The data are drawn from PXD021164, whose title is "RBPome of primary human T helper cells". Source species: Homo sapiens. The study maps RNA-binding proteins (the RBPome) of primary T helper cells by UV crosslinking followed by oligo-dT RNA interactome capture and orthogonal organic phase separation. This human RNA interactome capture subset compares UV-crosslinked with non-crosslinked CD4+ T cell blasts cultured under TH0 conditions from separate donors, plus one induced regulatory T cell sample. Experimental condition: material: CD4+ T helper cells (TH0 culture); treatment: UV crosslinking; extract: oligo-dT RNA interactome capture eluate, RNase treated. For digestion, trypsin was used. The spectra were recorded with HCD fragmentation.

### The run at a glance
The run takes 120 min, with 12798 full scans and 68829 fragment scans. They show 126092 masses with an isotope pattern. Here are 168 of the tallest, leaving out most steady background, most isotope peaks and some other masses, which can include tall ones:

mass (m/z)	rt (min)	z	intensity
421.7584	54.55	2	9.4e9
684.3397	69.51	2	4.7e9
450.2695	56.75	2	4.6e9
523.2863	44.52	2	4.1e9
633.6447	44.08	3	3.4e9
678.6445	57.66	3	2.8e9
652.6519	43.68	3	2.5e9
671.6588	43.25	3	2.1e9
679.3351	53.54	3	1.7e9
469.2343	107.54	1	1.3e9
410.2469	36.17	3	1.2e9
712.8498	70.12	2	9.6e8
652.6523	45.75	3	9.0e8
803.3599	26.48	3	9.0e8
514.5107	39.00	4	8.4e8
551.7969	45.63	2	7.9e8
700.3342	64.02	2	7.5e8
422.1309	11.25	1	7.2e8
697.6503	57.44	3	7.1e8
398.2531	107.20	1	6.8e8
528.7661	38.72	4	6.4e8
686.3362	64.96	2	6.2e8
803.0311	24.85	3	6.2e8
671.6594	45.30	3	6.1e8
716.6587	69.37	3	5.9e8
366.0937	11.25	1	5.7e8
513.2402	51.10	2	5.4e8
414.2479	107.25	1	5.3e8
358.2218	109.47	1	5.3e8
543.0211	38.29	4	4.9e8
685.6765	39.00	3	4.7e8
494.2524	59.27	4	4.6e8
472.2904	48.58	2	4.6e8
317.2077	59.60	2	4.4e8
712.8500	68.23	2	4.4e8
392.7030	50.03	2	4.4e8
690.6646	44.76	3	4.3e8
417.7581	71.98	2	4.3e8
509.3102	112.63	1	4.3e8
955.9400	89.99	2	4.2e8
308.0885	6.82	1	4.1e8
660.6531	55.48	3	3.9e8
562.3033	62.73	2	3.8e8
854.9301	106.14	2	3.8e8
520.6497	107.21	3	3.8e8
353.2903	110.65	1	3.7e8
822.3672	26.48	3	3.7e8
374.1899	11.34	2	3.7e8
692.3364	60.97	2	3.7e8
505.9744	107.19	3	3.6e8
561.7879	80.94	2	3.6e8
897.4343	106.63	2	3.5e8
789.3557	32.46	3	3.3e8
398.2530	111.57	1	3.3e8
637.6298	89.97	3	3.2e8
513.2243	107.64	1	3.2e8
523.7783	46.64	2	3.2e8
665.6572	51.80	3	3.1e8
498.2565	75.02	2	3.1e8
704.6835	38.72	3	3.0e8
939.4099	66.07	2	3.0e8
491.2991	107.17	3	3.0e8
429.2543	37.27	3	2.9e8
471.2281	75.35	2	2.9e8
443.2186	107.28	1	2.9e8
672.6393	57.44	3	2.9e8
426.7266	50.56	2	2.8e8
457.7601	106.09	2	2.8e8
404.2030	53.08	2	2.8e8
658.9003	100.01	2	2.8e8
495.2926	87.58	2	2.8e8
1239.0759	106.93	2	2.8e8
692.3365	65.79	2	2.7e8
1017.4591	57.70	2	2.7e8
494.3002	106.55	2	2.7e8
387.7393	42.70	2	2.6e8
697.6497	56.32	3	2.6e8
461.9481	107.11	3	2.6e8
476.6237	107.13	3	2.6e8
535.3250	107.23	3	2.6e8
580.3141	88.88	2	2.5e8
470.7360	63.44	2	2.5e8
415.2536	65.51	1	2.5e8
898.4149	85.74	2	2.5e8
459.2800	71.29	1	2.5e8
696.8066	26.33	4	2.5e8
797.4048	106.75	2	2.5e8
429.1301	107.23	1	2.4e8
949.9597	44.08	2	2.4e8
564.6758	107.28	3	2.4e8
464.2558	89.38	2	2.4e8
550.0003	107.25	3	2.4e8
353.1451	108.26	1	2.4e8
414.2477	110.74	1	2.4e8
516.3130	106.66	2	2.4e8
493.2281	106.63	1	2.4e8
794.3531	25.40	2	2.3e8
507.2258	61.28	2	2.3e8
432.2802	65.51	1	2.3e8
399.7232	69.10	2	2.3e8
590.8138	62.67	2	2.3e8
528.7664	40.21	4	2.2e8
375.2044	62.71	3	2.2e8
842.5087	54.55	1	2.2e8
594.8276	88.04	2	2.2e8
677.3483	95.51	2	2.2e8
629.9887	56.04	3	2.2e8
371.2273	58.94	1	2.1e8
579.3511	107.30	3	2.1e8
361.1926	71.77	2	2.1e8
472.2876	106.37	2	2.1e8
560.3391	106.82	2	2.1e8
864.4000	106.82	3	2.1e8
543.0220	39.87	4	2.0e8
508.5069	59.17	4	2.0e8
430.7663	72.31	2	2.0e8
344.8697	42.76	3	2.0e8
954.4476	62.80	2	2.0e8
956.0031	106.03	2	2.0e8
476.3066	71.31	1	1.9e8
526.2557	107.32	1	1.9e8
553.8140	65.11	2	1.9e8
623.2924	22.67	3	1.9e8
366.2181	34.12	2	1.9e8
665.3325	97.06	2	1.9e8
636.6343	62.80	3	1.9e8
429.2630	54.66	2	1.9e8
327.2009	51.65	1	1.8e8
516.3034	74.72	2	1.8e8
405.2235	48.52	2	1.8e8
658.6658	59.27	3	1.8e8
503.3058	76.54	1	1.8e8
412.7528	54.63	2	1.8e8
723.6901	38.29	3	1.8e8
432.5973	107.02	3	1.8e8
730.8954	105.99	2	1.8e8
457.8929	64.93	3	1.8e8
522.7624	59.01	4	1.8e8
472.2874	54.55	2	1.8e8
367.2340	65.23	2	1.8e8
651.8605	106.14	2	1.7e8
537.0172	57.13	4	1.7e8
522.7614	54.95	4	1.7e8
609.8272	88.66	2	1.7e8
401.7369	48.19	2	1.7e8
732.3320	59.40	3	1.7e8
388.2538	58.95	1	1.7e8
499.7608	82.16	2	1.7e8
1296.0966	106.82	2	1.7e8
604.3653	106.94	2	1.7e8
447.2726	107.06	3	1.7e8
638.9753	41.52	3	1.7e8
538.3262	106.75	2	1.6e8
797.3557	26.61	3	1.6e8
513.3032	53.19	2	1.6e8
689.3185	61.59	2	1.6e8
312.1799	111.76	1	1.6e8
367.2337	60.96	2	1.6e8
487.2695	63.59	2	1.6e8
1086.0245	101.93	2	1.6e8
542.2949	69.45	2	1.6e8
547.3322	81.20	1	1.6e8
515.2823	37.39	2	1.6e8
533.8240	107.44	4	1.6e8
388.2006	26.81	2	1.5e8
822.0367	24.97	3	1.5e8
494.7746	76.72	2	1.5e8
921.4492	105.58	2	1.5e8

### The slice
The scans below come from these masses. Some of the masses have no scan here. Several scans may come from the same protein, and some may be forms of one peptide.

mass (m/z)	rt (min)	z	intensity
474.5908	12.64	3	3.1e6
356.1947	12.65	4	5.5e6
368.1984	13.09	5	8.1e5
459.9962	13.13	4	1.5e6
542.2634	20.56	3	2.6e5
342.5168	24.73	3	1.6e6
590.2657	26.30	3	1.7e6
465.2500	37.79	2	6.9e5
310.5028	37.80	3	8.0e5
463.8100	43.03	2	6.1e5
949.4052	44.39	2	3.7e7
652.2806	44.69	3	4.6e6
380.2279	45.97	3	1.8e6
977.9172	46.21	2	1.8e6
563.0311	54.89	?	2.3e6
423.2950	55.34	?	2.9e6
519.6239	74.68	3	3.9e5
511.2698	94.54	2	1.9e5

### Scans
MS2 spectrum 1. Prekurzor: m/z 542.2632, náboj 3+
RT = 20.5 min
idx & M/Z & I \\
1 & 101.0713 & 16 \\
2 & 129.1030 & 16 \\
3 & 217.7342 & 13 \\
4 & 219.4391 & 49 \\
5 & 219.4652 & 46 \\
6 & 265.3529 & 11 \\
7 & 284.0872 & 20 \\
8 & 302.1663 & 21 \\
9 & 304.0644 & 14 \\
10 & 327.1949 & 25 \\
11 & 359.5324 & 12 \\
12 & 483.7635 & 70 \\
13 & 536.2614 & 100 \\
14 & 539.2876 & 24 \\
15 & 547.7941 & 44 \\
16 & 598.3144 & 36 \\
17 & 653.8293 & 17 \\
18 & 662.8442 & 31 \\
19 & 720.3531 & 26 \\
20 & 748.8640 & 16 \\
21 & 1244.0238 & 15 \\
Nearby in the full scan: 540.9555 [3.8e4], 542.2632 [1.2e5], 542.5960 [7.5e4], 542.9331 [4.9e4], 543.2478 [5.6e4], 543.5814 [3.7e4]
Potential peptides:
- QGDETQGQQPPQRR | very strong, 99%
Annotated peaks: 101.0713 a1; 284.0872 b3-NH3; 327.1949 y5++; 483.7635 y8++; 536.2614 precursor-H2O+++; 539.2876 y9-NH3++; 547.7941 y9++; 598.3144 y10++; 653.8293 y11-H2O++; 662.8442 y11++; 720.3531 y12++; 748.8640 y13++

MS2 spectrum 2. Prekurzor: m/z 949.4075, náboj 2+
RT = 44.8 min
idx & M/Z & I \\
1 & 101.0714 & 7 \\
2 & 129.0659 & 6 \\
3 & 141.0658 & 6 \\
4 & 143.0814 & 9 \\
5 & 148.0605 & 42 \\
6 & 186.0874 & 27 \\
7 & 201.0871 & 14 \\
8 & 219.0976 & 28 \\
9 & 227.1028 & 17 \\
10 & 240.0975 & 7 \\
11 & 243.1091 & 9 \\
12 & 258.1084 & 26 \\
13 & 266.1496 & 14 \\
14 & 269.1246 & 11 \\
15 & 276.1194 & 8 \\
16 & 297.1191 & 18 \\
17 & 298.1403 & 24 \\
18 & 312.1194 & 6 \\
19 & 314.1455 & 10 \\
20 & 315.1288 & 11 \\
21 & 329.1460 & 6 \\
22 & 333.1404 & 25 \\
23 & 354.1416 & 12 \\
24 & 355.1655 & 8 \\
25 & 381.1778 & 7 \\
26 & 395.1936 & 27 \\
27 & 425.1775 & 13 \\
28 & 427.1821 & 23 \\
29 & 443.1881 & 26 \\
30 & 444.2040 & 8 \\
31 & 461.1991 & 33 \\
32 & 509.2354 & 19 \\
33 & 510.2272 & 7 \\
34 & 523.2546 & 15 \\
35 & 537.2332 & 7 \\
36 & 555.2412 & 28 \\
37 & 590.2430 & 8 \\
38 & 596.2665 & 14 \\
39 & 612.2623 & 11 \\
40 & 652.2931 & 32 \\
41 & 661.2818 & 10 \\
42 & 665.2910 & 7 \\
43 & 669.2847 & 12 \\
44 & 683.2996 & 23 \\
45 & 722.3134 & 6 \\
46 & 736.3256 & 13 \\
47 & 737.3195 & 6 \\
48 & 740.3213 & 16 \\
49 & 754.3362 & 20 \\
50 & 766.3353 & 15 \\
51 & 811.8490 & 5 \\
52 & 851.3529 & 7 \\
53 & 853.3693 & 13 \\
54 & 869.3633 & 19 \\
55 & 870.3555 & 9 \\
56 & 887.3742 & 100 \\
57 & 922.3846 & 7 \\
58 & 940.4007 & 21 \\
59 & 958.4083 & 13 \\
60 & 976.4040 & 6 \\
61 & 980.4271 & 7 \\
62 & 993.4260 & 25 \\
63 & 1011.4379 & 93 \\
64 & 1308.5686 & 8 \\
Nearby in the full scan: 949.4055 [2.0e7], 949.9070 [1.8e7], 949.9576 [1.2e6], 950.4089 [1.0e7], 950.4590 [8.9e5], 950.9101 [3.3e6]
Potential peptides:
- AADPPAENSSAPEAEQGGAE | very strong, 99%
Annotated peaks: 101.0714 imm. Q; 129.0659 int(GA); 143.0814 b2; 148.0605 y1; 186.0874 int(QG); 201.0871 y2-H2O; 219.0976 y2; 227.1028 int(PE); 240.0975 b3-H2O; 243.1091 int(QGG); 258.1084 b3; 266.1496 int(PPA); 276.1194 y3; 298.1403 int(PAE); 314.1455 int(QGGA); 315.1288 y4-H2O; 329.1460 int(AEQ); 333.1404 y4; 355.1655 b4; 381.1778 int(ADPP); 395.1936 int(PPAE); 427.1821 int(PEAE); 443.1881 y5-H2O; 461.1991 y5; 509.2354 int(PPAEN); 523.2546 b6; 555.2412 int(PEAEQ); 590.2430 y6; 596.2665 int(PPAENS); 612.2623 int(PEAEQG); 652.2931 b7; 661.2818 y7; 766.3353 b8; 853.3693 b9; 869.3633 y9-H2O; 870.3555 y9-NH3; 887.3742 y9; 922.3846 b10-H2O; 940.4007 b10; 958.4083 y10; 993.4260 b11-H2O; 1011.4379 b11; 1308.5686 b14

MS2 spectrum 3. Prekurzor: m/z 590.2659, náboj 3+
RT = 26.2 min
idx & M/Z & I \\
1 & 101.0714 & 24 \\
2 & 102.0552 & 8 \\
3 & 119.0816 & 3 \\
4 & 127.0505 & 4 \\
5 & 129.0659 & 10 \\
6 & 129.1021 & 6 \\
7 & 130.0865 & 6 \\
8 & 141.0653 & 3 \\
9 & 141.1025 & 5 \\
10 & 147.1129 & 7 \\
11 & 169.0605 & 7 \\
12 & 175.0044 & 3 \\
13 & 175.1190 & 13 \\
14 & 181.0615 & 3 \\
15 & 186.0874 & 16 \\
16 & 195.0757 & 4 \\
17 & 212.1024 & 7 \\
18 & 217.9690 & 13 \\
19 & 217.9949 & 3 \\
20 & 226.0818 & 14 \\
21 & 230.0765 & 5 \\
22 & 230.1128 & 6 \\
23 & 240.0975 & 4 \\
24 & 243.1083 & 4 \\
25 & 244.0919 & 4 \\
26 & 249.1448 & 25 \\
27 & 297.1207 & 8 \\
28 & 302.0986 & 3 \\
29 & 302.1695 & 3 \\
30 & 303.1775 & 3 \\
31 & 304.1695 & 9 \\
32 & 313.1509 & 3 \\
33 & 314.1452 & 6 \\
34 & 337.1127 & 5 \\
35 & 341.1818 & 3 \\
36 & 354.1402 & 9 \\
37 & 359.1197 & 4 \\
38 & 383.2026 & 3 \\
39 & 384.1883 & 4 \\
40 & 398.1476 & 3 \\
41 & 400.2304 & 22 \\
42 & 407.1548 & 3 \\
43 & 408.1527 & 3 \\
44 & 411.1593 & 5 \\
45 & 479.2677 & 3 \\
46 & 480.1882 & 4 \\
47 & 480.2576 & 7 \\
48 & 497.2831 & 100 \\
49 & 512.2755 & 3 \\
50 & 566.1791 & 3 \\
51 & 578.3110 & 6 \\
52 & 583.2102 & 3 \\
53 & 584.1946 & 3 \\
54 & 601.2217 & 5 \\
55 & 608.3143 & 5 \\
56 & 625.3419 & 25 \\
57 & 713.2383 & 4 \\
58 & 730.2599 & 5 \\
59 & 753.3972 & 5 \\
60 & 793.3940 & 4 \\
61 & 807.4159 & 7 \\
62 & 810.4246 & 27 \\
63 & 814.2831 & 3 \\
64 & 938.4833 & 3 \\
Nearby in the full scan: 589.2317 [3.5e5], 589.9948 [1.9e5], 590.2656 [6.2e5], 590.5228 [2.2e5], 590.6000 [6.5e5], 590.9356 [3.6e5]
Potential peptides:
- ENQGD(cam)ETQGQQPPQR | moderate, 70%
Annotated peaks: 101.0714 imm. Q; 102.0552 a1; 175.1190 y1; 186.0874 int(QG); 212.1024 int(TQ-H2O); 226.0818 b2-H2O; 230.0765 int(GD(cam)); 230.1128 int(TQ); 243.1083 int(NQ); 244.0919 b2; 249.1448 y4++; 302.0986 int(D(cam)E); 303.1775 y2; 314.1452 int(QGQ); 354.1402 b3-H2O; 359.1197 int(GD(cam)E); 383.2026 y3-NH3; 400.2304 y3; 411.1593 b4-H2O; 480.2576 y4-NH3; 497.2831 y4; 583.2102 b5-H2O; 584.1946 b5-NH3; 601.2217 b5; 608.3143 y5-NH3; 625.3419 y5; 713.2383 b6-NH3; 730.2599 b6; 753.3972 y6; 793.3940 y7-NH3; 810.4246 y7; 814.2831 b7-NH3; 938.4833 y8

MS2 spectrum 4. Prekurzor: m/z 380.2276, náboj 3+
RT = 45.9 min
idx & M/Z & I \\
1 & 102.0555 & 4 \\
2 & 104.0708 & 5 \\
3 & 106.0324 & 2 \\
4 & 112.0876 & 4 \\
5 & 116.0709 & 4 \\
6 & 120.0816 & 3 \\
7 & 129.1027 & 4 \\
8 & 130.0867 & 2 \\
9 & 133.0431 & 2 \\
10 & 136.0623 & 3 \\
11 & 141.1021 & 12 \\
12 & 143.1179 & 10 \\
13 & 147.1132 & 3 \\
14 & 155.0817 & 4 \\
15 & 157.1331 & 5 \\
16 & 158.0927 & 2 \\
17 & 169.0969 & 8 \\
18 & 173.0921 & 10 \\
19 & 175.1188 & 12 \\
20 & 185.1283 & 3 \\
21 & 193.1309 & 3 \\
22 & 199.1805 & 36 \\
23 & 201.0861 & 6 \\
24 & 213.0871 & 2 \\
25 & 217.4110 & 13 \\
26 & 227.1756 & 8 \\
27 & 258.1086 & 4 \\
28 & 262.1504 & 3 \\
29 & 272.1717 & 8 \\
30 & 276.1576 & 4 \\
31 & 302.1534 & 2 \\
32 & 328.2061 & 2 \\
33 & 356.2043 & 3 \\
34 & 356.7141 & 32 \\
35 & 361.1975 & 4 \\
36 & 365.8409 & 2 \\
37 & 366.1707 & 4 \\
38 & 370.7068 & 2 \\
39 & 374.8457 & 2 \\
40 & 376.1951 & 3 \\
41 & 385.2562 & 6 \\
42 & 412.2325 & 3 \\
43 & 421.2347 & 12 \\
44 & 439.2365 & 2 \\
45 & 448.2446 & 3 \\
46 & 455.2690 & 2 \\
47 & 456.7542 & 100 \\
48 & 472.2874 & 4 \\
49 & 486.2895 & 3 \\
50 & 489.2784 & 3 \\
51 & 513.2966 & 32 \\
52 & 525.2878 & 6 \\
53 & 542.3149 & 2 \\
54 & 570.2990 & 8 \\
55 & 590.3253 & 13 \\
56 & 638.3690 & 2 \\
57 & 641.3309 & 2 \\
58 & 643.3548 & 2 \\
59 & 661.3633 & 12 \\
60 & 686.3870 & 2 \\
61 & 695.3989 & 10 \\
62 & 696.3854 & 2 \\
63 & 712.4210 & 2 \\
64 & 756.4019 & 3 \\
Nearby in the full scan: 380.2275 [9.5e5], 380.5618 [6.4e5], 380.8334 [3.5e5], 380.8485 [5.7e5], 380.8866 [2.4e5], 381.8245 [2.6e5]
Potential peptides:
- LLAEGINRPR | very strong, 99%
Annotated peaks: 102.0555 imm. E; 112.0876 imm. R-NH3; 157.1331 int(LA-CO); 158.0927 y1-NH3; 173.0921 int(AE-CO); 175.1188 y1; 185.1283 int(LA); 199.1805 a2; 201.0861 int(AE); 227.1756 b2; 258.1086 int(AEG); 272.1717 y2; 328.2061 y5++; 356.7141 y6++; 412.2325 y7-H2O++; 421.2347 y7++; 448.2446 y8-NH3++; 456.7542 y8++; 513.2966 y9++; 525.2878 y4-NH3; 542.3149 y4; 638.3690 y5-NH3; 695.3989 y6-NH3; 712.4210 y6

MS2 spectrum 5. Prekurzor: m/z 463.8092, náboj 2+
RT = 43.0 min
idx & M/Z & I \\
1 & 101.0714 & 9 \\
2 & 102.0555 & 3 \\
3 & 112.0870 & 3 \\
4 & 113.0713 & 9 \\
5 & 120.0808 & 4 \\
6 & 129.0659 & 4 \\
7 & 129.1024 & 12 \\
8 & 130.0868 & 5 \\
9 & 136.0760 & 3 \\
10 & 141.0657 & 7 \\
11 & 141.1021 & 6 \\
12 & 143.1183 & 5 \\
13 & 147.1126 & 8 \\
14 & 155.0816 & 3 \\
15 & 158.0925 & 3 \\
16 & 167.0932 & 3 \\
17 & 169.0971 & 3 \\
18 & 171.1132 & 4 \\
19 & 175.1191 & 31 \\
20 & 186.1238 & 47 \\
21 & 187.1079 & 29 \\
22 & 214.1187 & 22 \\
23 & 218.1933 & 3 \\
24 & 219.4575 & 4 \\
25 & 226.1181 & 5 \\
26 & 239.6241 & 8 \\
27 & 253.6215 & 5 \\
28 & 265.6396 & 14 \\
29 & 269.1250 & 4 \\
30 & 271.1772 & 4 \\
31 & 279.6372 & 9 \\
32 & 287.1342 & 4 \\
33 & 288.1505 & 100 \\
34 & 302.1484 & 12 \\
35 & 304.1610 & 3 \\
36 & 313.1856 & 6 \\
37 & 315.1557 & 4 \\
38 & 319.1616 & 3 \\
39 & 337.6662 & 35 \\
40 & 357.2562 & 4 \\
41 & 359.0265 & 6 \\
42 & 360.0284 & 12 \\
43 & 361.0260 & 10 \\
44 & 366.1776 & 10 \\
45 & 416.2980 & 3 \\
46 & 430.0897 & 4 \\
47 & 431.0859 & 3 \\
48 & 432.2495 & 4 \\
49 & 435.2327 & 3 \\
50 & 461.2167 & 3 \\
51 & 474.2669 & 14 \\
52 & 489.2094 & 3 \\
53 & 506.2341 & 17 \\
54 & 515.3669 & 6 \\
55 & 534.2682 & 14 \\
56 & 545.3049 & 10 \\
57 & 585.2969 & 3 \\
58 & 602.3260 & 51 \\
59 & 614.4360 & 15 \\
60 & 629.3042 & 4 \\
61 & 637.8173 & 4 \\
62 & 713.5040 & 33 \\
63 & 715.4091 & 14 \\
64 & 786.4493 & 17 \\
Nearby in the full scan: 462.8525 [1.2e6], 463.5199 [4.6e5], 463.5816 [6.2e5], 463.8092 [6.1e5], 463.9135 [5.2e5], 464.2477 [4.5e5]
Potential peptides:
- (cam)-GVVVVIKR | weak, 60%
Annotated peaks: 112.0870 imm. R-NH3; 158.0925 y1-NH3; 175.1191 y1; 186.1238 a2; 214.1187 b2; 313.1856 b3; 357.2562 y6++; 416.2980 y3; 515.3669 y4; 614.4360 y5; 713.5040 y6

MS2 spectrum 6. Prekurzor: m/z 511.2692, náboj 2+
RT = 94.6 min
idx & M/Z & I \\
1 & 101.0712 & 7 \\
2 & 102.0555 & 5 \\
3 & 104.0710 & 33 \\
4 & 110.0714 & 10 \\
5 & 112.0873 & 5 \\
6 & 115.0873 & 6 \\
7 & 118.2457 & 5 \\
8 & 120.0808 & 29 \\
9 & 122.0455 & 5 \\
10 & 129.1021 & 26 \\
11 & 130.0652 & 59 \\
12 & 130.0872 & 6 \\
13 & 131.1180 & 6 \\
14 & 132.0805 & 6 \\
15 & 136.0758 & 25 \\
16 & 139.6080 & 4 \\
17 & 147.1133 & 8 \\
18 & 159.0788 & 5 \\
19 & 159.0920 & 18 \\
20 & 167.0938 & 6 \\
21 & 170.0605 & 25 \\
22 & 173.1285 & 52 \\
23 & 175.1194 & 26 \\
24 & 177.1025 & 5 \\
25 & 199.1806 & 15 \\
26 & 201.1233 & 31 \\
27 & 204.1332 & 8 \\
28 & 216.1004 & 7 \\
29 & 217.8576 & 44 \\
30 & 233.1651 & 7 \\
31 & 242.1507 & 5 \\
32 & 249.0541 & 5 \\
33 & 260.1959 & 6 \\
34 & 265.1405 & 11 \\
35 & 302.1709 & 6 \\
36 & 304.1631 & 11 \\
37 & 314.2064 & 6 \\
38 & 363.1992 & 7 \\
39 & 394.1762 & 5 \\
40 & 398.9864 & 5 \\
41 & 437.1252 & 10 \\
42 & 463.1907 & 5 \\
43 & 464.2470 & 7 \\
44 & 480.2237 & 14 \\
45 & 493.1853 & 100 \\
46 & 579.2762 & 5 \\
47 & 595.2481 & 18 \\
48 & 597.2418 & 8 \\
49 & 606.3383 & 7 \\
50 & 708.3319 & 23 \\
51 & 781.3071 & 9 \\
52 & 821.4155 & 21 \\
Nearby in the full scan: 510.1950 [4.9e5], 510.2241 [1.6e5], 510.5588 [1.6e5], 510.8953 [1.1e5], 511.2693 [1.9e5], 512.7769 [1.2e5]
Potential peptides:
- SLLLDW(kyn)DR | strong, 90%
Annotated peaks: 112.0873 imm. R-NH3; 159.0920 imm. W; 173.1285 a2; 175.1194 y1; 201.1233 b2; 314.2064 b3; 463.1907 y3-NH3; 480.2237 y3; 595.2481 y4; 708.3319 y5; 821.4155 y6

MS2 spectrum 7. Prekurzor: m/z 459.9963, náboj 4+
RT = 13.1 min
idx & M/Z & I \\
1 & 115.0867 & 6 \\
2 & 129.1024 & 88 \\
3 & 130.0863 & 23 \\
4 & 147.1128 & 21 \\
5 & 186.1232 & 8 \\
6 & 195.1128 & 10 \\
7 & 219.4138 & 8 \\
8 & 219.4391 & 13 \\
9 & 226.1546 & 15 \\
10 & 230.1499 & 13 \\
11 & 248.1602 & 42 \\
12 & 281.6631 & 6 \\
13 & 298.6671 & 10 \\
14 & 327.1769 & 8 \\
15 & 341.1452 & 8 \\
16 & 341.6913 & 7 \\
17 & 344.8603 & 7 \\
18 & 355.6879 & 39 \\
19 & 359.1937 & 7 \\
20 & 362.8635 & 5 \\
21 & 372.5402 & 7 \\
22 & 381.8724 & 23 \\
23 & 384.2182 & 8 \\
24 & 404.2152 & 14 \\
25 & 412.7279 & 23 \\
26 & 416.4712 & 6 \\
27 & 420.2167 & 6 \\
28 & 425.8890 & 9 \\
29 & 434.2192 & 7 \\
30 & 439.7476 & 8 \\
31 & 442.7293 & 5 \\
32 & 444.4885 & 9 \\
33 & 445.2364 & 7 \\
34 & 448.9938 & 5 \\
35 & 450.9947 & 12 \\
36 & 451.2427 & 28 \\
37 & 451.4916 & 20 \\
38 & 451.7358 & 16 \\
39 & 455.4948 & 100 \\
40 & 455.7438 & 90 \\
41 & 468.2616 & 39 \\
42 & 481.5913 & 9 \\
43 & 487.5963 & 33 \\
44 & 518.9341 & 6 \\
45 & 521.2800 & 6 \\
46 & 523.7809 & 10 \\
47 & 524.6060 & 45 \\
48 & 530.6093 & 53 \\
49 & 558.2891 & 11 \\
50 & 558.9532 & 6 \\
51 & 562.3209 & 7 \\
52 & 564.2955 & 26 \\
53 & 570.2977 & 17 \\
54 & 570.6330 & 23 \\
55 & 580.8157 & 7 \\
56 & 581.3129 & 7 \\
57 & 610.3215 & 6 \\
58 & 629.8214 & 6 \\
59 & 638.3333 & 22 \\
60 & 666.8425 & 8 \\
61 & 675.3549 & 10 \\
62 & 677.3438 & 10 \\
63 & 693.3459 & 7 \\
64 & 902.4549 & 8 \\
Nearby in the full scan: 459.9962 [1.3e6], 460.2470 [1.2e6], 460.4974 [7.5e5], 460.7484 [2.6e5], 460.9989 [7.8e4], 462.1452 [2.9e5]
Potential peptides:
- RRPE(cam)NPKPQDGKETK | weak, 40%
- (cam)-RRPENPKPQDGKETK | very weak, 30%
Positional isomers that this scan does not fully resolve.
Annotated peaks for the first candidate: 129.1024 y1-H2O; 130.0863 y1-NH3; 147.1128 y1; 186.1232 int(GK); 226.1546 int(PK); 230.1499 y2-H2O; 248.1602 y2; 281.6631 y5++; 298.6671 b4++; 341.1452 int(PQD); 344.8603 b8+++; 355.6879 b5++; 359.1937 y3-H2O; 404.2152 b6++; 425.8890 b10+++; 442.7293 y8-H2O++; 451.7358 y8++; 455.4948 precursor-H2O++++; 455.7438 precursor-NH3++++; 468.2616 b7++; 487.5963 b12+++; 530.6093 b13+++; 562.3209 y5; 580.8157 b9++; 581.3129 b9++ M+1; 629.8214 b10-NH3++; 638.3333 b10++; 666.8425 b11++; 677.3438 y6; 693.3459 b5-NH3; 902.4549 y8

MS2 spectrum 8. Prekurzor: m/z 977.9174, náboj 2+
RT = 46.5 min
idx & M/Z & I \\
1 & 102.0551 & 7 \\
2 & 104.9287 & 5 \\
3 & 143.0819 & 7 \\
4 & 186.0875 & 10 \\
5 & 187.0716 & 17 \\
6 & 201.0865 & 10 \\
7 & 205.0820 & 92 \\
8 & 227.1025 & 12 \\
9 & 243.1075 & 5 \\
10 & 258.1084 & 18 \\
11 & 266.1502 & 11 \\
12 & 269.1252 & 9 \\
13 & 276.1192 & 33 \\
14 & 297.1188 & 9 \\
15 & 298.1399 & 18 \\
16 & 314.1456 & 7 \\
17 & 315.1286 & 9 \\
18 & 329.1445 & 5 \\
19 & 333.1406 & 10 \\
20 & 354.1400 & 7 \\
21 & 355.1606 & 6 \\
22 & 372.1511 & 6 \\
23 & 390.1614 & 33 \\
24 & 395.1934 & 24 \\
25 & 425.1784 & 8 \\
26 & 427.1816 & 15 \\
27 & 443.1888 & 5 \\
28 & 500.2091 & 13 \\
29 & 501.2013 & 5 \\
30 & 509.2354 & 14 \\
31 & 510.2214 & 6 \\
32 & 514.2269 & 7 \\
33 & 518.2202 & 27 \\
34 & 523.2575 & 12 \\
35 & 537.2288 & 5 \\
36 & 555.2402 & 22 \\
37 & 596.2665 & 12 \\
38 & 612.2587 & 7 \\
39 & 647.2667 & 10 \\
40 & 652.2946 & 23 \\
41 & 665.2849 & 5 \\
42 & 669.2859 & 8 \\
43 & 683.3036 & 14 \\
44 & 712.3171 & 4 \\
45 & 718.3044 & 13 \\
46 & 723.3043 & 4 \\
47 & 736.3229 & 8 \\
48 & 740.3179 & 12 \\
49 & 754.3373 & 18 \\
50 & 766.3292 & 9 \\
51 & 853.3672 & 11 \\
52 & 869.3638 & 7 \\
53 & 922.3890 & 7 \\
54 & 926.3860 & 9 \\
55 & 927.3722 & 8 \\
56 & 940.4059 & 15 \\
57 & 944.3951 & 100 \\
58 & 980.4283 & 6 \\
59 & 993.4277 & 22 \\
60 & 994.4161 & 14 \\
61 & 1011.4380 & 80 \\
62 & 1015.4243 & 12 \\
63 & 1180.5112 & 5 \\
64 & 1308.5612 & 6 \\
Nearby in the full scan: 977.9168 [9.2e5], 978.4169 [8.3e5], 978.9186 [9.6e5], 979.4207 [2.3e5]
Compared with scan 2, this peptide measures about 57.02 Da heavier. Shared peaks include that scan's b4, b6, b7, b8, b9, b10, b11 and b14. Shifted by that mass: scan 2's y1 to 205.0820, y2 to 276.1192, y3 to 333.1406, y4 to 390.1614, y5 to 518.2202.
Potential peptides:
- AADPPAENSSAPEAEQGGAE(cam) | strong, 90%
Annotated peaks: 102.0551 imm. E; 143.0819 b2; 186.0875 int(QG); 187.0716 y1-H2O; 201.0865 int(AE); 205.0820 y1; 227.1025 int(PE); 243.1075 int(QGG); 258.1084 b3; 266.1502 int(PPA); 276.1192 y2; 298.1399 int(PAE); 314.1456 int(QGGA); 315.1286 y3-H2O; 329.1445 int(AEQ); 333.1406 y3; 355.1606 b4; 372.1511 y4-H2O; 390.1614 y4; 395.1934 int(PPAE); 427.1816 int(PEAE); 500.2091 y5-H2O; 509.2354 int(PPAEN); 518.2202 y5; 523.2575 b6; 555.2402 int(PEAEQ); 596.2665 int(PPAENS); 612.2587 int(PEAEQG); 647.2667 y6; 652.2946 b7; 718.3044 y7; 766.3292 b8; 853.3672 b9; 922.3890 b10-H2O; 926.3860 y9-H2O; 927.3722 y9-NH3; 940.4059 b10; 944.3951 y9; 993.4277 b11-H2O; 994.4161 b11-NH3; 1011.4380 b11; 1015.4243 y10; 1308.5612 b14

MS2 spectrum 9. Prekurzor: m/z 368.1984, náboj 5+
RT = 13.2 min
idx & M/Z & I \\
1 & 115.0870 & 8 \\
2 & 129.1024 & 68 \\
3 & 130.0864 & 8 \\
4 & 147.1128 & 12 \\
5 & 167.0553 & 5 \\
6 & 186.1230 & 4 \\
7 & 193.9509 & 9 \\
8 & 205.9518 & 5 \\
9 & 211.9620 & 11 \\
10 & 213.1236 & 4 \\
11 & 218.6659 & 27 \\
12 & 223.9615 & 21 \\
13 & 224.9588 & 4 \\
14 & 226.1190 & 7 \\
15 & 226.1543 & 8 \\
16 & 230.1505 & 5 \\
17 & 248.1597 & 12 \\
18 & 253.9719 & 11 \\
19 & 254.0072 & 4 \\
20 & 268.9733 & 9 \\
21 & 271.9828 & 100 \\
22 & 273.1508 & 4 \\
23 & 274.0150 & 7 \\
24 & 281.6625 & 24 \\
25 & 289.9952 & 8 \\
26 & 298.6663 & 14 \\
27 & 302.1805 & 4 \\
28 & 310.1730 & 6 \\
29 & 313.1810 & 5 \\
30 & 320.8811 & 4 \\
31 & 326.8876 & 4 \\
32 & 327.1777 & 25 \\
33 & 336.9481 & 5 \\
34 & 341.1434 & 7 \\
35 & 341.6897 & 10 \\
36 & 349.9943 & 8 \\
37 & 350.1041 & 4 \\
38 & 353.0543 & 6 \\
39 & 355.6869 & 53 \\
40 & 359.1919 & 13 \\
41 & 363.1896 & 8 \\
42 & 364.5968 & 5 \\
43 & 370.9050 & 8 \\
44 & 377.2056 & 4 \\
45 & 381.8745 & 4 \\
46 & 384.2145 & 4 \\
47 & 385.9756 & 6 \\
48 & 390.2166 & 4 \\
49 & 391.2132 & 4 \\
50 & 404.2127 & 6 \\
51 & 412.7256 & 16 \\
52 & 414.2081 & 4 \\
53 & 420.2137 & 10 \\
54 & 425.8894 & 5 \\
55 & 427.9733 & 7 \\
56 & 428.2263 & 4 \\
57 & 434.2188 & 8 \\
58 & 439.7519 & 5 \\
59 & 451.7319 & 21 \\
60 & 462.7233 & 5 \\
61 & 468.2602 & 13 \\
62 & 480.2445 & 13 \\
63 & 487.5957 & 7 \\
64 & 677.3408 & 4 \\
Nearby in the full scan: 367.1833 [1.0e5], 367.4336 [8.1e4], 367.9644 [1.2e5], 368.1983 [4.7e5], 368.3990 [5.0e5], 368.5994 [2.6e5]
Potential peptides:
- RRPE(cam)NPKPQDGKETK | very weak, 35%
- (cam)-RRPENPKPQDGKETK | very weak, 35%
Positional isomers that this scan does not fully resolve.
Annotated peaks for the first candidate: 129.1024 y1-H2O; 130.0864 y1-NH3; 147.1128 y1; 230.1505 y2-H2O; 248.1597 y2; 273.1508 y5-NH3++; 281.6625 y5++; 298.6663 b4++; 341.1434 int(PQD); 355.6869 b5++; 359.1919 y3-H2O; 364.5968 precursor-H2O^5; 377.2056 y3; 404.2127 b6++; 425.8894 b10+++; 451.7319 y8++; 468.2602 b7++; 487.5957 b12+++; 677.3408 y6

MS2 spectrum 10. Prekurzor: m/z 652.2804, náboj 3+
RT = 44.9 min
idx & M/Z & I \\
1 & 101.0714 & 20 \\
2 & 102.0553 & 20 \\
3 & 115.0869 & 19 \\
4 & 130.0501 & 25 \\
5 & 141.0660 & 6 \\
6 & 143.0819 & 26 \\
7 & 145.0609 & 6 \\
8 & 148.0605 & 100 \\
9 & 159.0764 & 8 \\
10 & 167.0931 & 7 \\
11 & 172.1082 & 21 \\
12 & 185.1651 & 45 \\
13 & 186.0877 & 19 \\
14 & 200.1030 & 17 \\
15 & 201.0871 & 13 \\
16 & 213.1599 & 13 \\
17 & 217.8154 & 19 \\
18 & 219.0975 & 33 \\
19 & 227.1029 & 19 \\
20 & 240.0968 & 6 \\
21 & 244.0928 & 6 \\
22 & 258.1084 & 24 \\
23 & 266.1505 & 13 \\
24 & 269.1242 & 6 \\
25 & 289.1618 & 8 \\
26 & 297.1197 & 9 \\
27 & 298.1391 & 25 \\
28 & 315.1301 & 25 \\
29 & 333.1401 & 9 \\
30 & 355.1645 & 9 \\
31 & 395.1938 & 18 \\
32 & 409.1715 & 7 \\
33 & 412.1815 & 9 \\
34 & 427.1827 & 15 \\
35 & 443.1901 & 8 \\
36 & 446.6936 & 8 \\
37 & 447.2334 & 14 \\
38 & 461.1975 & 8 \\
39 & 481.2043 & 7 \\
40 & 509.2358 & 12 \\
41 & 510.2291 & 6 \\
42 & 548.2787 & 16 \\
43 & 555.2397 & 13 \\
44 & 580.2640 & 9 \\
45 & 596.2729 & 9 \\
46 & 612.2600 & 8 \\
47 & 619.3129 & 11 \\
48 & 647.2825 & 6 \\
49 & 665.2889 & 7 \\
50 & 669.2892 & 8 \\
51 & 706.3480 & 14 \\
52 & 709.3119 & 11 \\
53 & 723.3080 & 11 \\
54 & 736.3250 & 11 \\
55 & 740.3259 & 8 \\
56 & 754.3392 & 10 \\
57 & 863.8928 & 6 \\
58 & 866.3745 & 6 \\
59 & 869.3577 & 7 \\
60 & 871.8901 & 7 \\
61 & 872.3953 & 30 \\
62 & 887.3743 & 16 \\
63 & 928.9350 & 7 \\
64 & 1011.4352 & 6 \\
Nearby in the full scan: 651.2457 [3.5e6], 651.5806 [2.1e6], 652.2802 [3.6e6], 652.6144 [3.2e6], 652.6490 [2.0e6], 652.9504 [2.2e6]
Relative to scan 2, the neutral mass is about 57.02 Da heavier. Shared peaks include that scan's y1, y2, y4, y5 and y9. Moved by the same mass: that scan's b2 to 200.1030, b3 to 315.1301, b4 to 412.1815, b7 to 709.3119.
Potential peptides:
- (cam)-AADPPAENSSAPEAEQGGAE | moderate, 65%
- AAD(cam)PPAENSSAPEAEQGGAE | very weak, 5%
Positional isomers that this scan does not fully resolve.
Annotated peaks for the first candidate: 101.0714 a1; 102.0553 imm. E; 130.0501 y1-H2O; 141.0660 int(SA-H2O); 148.0605 y1; 159.0764 int(SA); 172.1082 a2; 186.0877 int(QG); 200.1030 b2; 201.0871 y2-H2O; 219.0975 y2; 227.1029 int(PE); 244.0928 int(EN); 258.1084 y3-H2O; 266.1505 int(PPA); 297.1197 b3-H2O; 298.1391 int(PAE); 315.1301 b3; 333.1401 y4; 395.1938 int(PPAE); 412.1815 b4; 427.1827 int(PEAE); 443.1901 y5-H2O; 461.1975 y5; 509.2358 b5; 555.2397 int(PEAEQ); 612.2600 int(PEAEQG); 709.3119 b7; 869.3577 y9-H2O; 887.3743 y9

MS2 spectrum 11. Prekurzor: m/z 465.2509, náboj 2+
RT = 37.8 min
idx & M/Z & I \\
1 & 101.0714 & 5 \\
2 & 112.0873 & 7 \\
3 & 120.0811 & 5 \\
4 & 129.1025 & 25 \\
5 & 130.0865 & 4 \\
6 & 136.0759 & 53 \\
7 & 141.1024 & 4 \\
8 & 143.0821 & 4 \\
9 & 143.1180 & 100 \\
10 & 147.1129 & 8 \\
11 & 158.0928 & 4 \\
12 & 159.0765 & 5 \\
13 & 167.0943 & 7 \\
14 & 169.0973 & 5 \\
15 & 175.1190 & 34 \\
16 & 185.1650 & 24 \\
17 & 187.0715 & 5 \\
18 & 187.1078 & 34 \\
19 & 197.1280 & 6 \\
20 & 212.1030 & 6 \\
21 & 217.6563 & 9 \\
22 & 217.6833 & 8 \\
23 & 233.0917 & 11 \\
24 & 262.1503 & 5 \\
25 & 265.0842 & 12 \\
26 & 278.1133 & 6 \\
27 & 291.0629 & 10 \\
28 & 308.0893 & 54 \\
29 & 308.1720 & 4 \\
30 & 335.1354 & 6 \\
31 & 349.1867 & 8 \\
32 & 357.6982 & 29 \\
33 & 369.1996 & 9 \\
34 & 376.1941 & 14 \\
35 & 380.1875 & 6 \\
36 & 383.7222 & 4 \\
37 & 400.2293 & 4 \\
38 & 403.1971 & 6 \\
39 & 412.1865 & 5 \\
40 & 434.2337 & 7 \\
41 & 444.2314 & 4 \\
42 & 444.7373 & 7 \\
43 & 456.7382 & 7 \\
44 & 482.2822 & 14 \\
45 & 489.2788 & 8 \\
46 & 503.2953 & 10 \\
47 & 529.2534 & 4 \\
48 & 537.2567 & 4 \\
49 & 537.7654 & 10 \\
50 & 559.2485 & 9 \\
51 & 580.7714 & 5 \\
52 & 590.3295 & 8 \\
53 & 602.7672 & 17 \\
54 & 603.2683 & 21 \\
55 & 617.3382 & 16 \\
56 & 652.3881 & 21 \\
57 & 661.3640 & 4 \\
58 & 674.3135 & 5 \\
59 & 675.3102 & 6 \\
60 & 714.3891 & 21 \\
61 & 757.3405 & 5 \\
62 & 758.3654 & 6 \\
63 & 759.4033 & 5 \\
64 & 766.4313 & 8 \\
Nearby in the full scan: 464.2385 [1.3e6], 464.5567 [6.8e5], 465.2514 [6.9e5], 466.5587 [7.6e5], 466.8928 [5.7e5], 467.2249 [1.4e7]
Potential peptides:
- YNGLIH(cam)R | strong, 90%
Annotated peaks: 112.0873 imm. R-NH3; 136.0759 imm. Y; 158.0928 y1-NH3; 175.1190 y1; 278.1133 b2; 335.1354 b3; 369.1996 y2; 383.7222 y6++; 456.7382 precursor-NH3++; 482.2822 y3; 652.3881 y5; 766.4313 y6

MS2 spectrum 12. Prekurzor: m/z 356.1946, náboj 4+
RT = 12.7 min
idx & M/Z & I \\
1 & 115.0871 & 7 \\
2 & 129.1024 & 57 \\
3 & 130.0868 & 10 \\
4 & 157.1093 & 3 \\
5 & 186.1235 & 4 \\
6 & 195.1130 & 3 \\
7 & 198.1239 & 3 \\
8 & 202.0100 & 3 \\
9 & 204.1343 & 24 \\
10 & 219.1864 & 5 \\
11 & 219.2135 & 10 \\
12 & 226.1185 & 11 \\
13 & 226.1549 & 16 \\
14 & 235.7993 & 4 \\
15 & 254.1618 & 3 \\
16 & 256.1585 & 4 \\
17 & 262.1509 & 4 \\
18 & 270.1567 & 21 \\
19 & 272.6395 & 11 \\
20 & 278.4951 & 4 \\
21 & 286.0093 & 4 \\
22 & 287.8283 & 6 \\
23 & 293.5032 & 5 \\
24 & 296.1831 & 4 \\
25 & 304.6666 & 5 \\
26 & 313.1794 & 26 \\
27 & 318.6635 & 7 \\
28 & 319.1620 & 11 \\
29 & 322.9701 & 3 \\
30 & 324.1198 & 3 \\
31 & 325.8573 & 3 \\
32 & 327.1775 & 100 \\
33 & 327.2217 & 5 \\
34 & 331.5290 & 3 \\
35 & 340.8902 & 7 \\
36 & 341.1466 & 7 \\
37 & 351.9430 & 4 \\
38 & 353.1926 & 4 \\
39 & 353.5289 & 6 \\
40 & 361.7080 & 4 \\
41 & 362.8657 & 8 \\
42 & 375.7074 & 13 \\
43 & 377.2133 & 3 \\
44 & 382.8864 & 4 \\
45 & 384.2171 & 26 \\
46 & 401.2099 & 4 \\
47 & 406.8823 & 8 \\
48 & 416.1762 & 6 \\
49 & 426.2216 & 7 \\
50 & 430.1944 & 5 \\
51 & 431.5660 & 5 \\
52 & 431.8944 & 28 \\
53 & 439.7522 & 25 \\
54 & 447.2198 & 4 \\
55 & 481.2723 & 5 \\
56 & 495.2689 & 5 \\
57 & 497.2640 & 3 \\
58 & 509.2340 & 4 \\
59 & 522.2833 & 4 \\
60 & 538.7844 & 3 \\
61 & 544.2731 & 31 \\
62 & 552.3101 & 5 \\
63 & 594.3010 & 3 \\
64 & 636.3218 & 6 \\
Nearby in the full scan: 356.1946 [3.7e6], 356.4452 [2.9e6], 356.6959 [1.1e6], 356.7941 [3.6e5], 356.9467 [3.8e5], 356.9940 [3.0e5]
Potential peptides:
- RRPENPKPQDGK | very strong, 99%
Annotated peaks: 129.1024 y1-H2O; 130.0868 y1-NH3; 157.1093 b2++; 186.1235 y2-H2O; 198.1239 int(PQ-CO); 204.1343 y2; 226.1185 int(PQ); 226.1549 int(PK); 254.1618 int(RP); 270.1567 b4++; 272.6395 y5++; 293.5032 b7+++; 296.1831 b2-NH3; 318.6635 b5-NH3++; 319.1620 y3; 325.8573 b8+++; 327.1775 b5++; 341.1466 int(PEN); 351.9430 precursor-NH3++++; 375.7074 b6++; 406.8823 b10+++; 430.1944 y4-NH3; 439.7522 b7++; 447.2198 y4; 522.2833 b4-NH3; 544.2731 y5; 552.3101 b9++; 636.3218 b5-NH3

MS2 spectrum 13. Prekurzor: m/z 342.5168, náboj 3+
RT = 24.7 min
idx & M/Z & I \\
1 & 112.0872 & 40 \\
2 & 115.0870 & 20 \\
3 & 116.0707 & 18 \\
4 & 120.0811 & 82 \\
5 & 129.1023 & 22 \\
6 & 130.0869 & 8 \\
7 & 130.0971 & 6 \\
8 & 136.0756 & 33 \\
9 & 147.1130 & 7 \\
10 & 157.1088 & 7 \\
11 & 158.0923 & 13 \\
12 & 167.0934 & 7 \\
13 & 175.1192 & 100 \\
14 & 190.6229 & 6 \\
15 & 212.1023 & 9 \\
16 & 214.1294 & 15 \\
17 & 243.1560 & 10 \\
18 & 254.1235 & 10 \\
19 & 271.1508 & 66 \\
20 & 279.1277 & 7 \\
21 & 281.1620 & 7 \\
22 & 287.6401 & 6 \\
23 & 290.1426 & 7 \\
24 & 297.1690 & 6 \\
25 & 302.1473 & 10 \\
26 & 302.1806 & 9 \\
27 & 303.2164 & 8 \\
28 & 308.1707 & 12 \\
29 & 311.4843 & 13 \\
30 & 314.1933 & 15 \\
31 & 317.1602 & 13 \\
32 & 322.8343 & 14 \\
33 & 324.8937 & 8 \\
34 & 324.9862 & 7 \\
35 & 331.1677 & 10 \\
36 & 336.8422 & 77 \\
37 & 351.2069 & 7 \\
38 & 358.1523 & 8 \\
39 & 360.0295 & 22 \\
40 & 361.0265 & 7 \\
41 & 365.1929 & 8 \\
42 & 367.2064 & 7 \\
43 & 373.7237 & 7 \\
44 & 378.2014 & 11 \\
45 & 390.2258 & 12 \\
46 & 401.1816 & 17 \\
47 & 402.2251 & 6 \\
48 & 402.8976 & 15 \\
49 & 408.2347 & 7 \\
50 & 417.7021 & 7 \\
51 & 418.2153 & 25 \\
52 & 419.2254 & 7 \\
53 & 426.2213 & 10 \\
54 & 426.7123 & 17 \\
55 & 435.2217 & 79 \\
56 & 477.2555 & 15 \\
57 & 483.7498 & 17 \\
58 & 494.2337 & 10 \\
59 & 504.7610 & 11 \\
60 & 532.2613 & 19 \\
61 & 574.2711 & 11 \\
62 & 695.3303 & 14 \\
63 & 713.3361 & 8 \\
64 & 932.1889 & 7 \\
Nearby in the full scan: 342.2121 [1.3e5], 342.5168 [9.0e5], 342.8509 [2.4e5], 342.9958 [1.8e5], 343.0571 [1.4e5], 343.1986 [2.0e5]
Potential peptides:
- RNFNYRR | very strong, 99%
Annotated peaks: 112.0872 imm. R-NH3; 120.0811 imm. F; 136.0756 imm. Y; 157.1088 y1-H2O; 158.0923 y1-NH3; 175.1192 y1; 243.1560 a2; 254.1235 b2-NH3; 271.1508 b2; 314.1933 y2-NH3; 336.8422 precursor-NH3+++; 378.2014 y5++; 390.2258 a3; 417.7021 b6-NH3++; 418.2153 b3; 426.2213 b6++; 426.7123 y6-NH3++; 435.2217 y6++; 477.2555 y3-NH3; 532.2613 b4; 695.3303 b5

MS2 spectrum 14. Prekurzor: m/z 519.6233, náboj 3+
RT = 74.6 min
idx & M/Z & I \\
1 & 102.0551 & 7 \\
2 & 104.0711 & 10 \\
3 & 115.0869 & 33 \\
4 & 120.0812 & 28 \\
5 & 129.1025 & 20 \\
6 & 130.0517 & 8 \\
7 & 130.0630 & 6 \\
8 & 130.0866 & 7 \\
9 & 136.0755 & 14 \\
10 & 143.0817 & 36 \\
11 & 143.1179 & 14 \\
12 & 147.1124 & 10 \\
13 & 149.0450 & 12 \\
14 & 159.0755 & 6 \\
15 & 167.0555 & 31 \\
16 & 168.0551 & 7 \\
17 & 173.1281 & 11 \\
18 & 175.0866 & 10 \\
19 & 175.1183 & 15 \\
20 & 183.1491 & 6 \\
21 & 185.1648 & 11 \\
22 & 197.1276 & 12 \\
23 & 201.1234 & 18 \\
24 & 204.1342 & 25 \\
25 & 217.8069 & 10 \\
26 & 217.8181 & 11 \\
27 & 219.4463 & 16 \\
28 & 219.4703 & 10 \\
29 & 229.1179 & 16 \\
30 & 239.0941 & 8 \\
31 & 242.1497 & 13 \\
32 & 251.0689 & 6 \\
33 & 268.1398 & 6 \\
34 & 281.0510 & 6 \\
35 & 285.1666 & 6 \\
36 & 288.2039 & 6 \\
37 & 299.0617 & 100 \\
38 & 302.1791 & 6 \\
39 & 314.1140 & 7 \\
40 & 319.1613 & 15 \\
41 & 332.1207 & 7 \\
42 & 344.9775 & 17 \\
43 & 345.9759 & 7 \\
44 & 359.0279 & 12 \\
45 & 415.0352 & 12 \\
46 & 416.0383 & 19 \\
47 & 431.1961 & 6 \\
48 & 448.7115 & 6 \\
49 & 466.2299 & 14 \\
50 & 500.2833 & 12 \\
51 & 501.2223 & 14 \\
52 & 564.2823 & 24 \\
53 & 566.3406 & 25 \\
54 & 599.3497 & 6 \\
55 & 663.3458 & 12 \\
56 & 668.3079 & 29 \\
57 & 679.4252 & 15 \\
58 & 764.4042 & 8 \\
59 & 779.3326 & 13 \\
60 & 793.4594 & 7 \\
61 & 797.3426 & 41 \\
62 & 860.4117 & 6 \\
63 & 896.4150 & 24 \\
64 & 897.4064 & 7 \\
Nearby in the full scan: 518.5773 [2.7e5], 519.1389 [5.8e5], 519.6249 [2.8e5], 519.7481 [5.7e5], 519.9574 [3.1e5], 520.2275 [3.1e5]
Potential peptides:
- QRPLALNTVEM(ox)LR | strong, 90%
Annotated peaks: 102.0551 imm. E; 175.1183 y1; 268.1398 b2-NH3; 285.1666 b2; 288.2039 y2; 500.2833 y4-CH4SO; 564.2823 y4; 566.3406 b5; 599.3497 y5-CH4SO; 663.3458 y5; 679.4252 b6; 764.4042 y6; 793.4594 b7

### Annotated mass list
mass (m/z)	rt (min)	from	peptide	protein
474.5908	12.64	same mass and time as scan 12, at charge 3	RRPENPKPQDGK	YBX1
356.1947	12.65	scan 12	RRPENPKPQDGK	YBX1
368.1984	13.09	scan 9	RRPE(cam)NPKPQDGKETK (only a guess)	YBX1, if the peptide is right
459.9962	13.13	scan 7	RRPE(cam)NPKPQDGKETK (only a guess)	YBX1, if the peptide is right
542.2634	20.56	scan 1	QGDETQGQQPPQRR	YBX1
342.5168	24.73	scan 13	RNFNYRR	YBX1
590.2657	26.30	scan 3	ENQGD(cam)ETQGQQPPQR (uncertain)	YBX1, if the peptide is right
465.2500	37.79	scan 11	YNGLIH(cam)R	RPL28
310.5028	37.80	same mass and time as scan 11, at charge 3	YNGLIH(cam)R	RPL28
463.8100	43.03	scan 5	(cam)-GVVVVIKR (uncertain)	RPL28, if the peptide is right
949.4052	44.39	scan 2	AADPPAENSSAPEAEQGGAE	YBX1
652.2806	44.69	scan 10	(cam)-AADPPAENSSAPEAEQGGAE (uncertain)	YBX1, if the peptide is right
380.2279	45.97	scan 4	LLAEGINRPR	TOP3B
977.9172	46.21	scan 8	AADPPAENSSAPEAEQGGAE(cam)	YBX1
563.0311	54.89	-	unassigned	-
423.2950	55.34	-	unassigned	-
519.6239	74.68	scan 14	QRPLALNTVEM(ox)LR	TOP3B
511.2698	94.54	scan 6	SLLLDW(kyn)DR	TOP3B

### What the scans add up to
- Scans 1, 2, 8, 12 and 13: 4 peptides of Y-box-binding protein 1 (YBX1, P67809). These scans cover residues 267-280, 283-301 and 305-324 of its 324 residues. Scans 3, 7, 9 and 10 may belong here too.
- Scans 4, 6 and 14: 3 peptides of DNA topoisomerase 3-beta-1 (TOP3B, O95985). These scans cover residues 254-261, 296-308 and 370-379 of its 862 residues.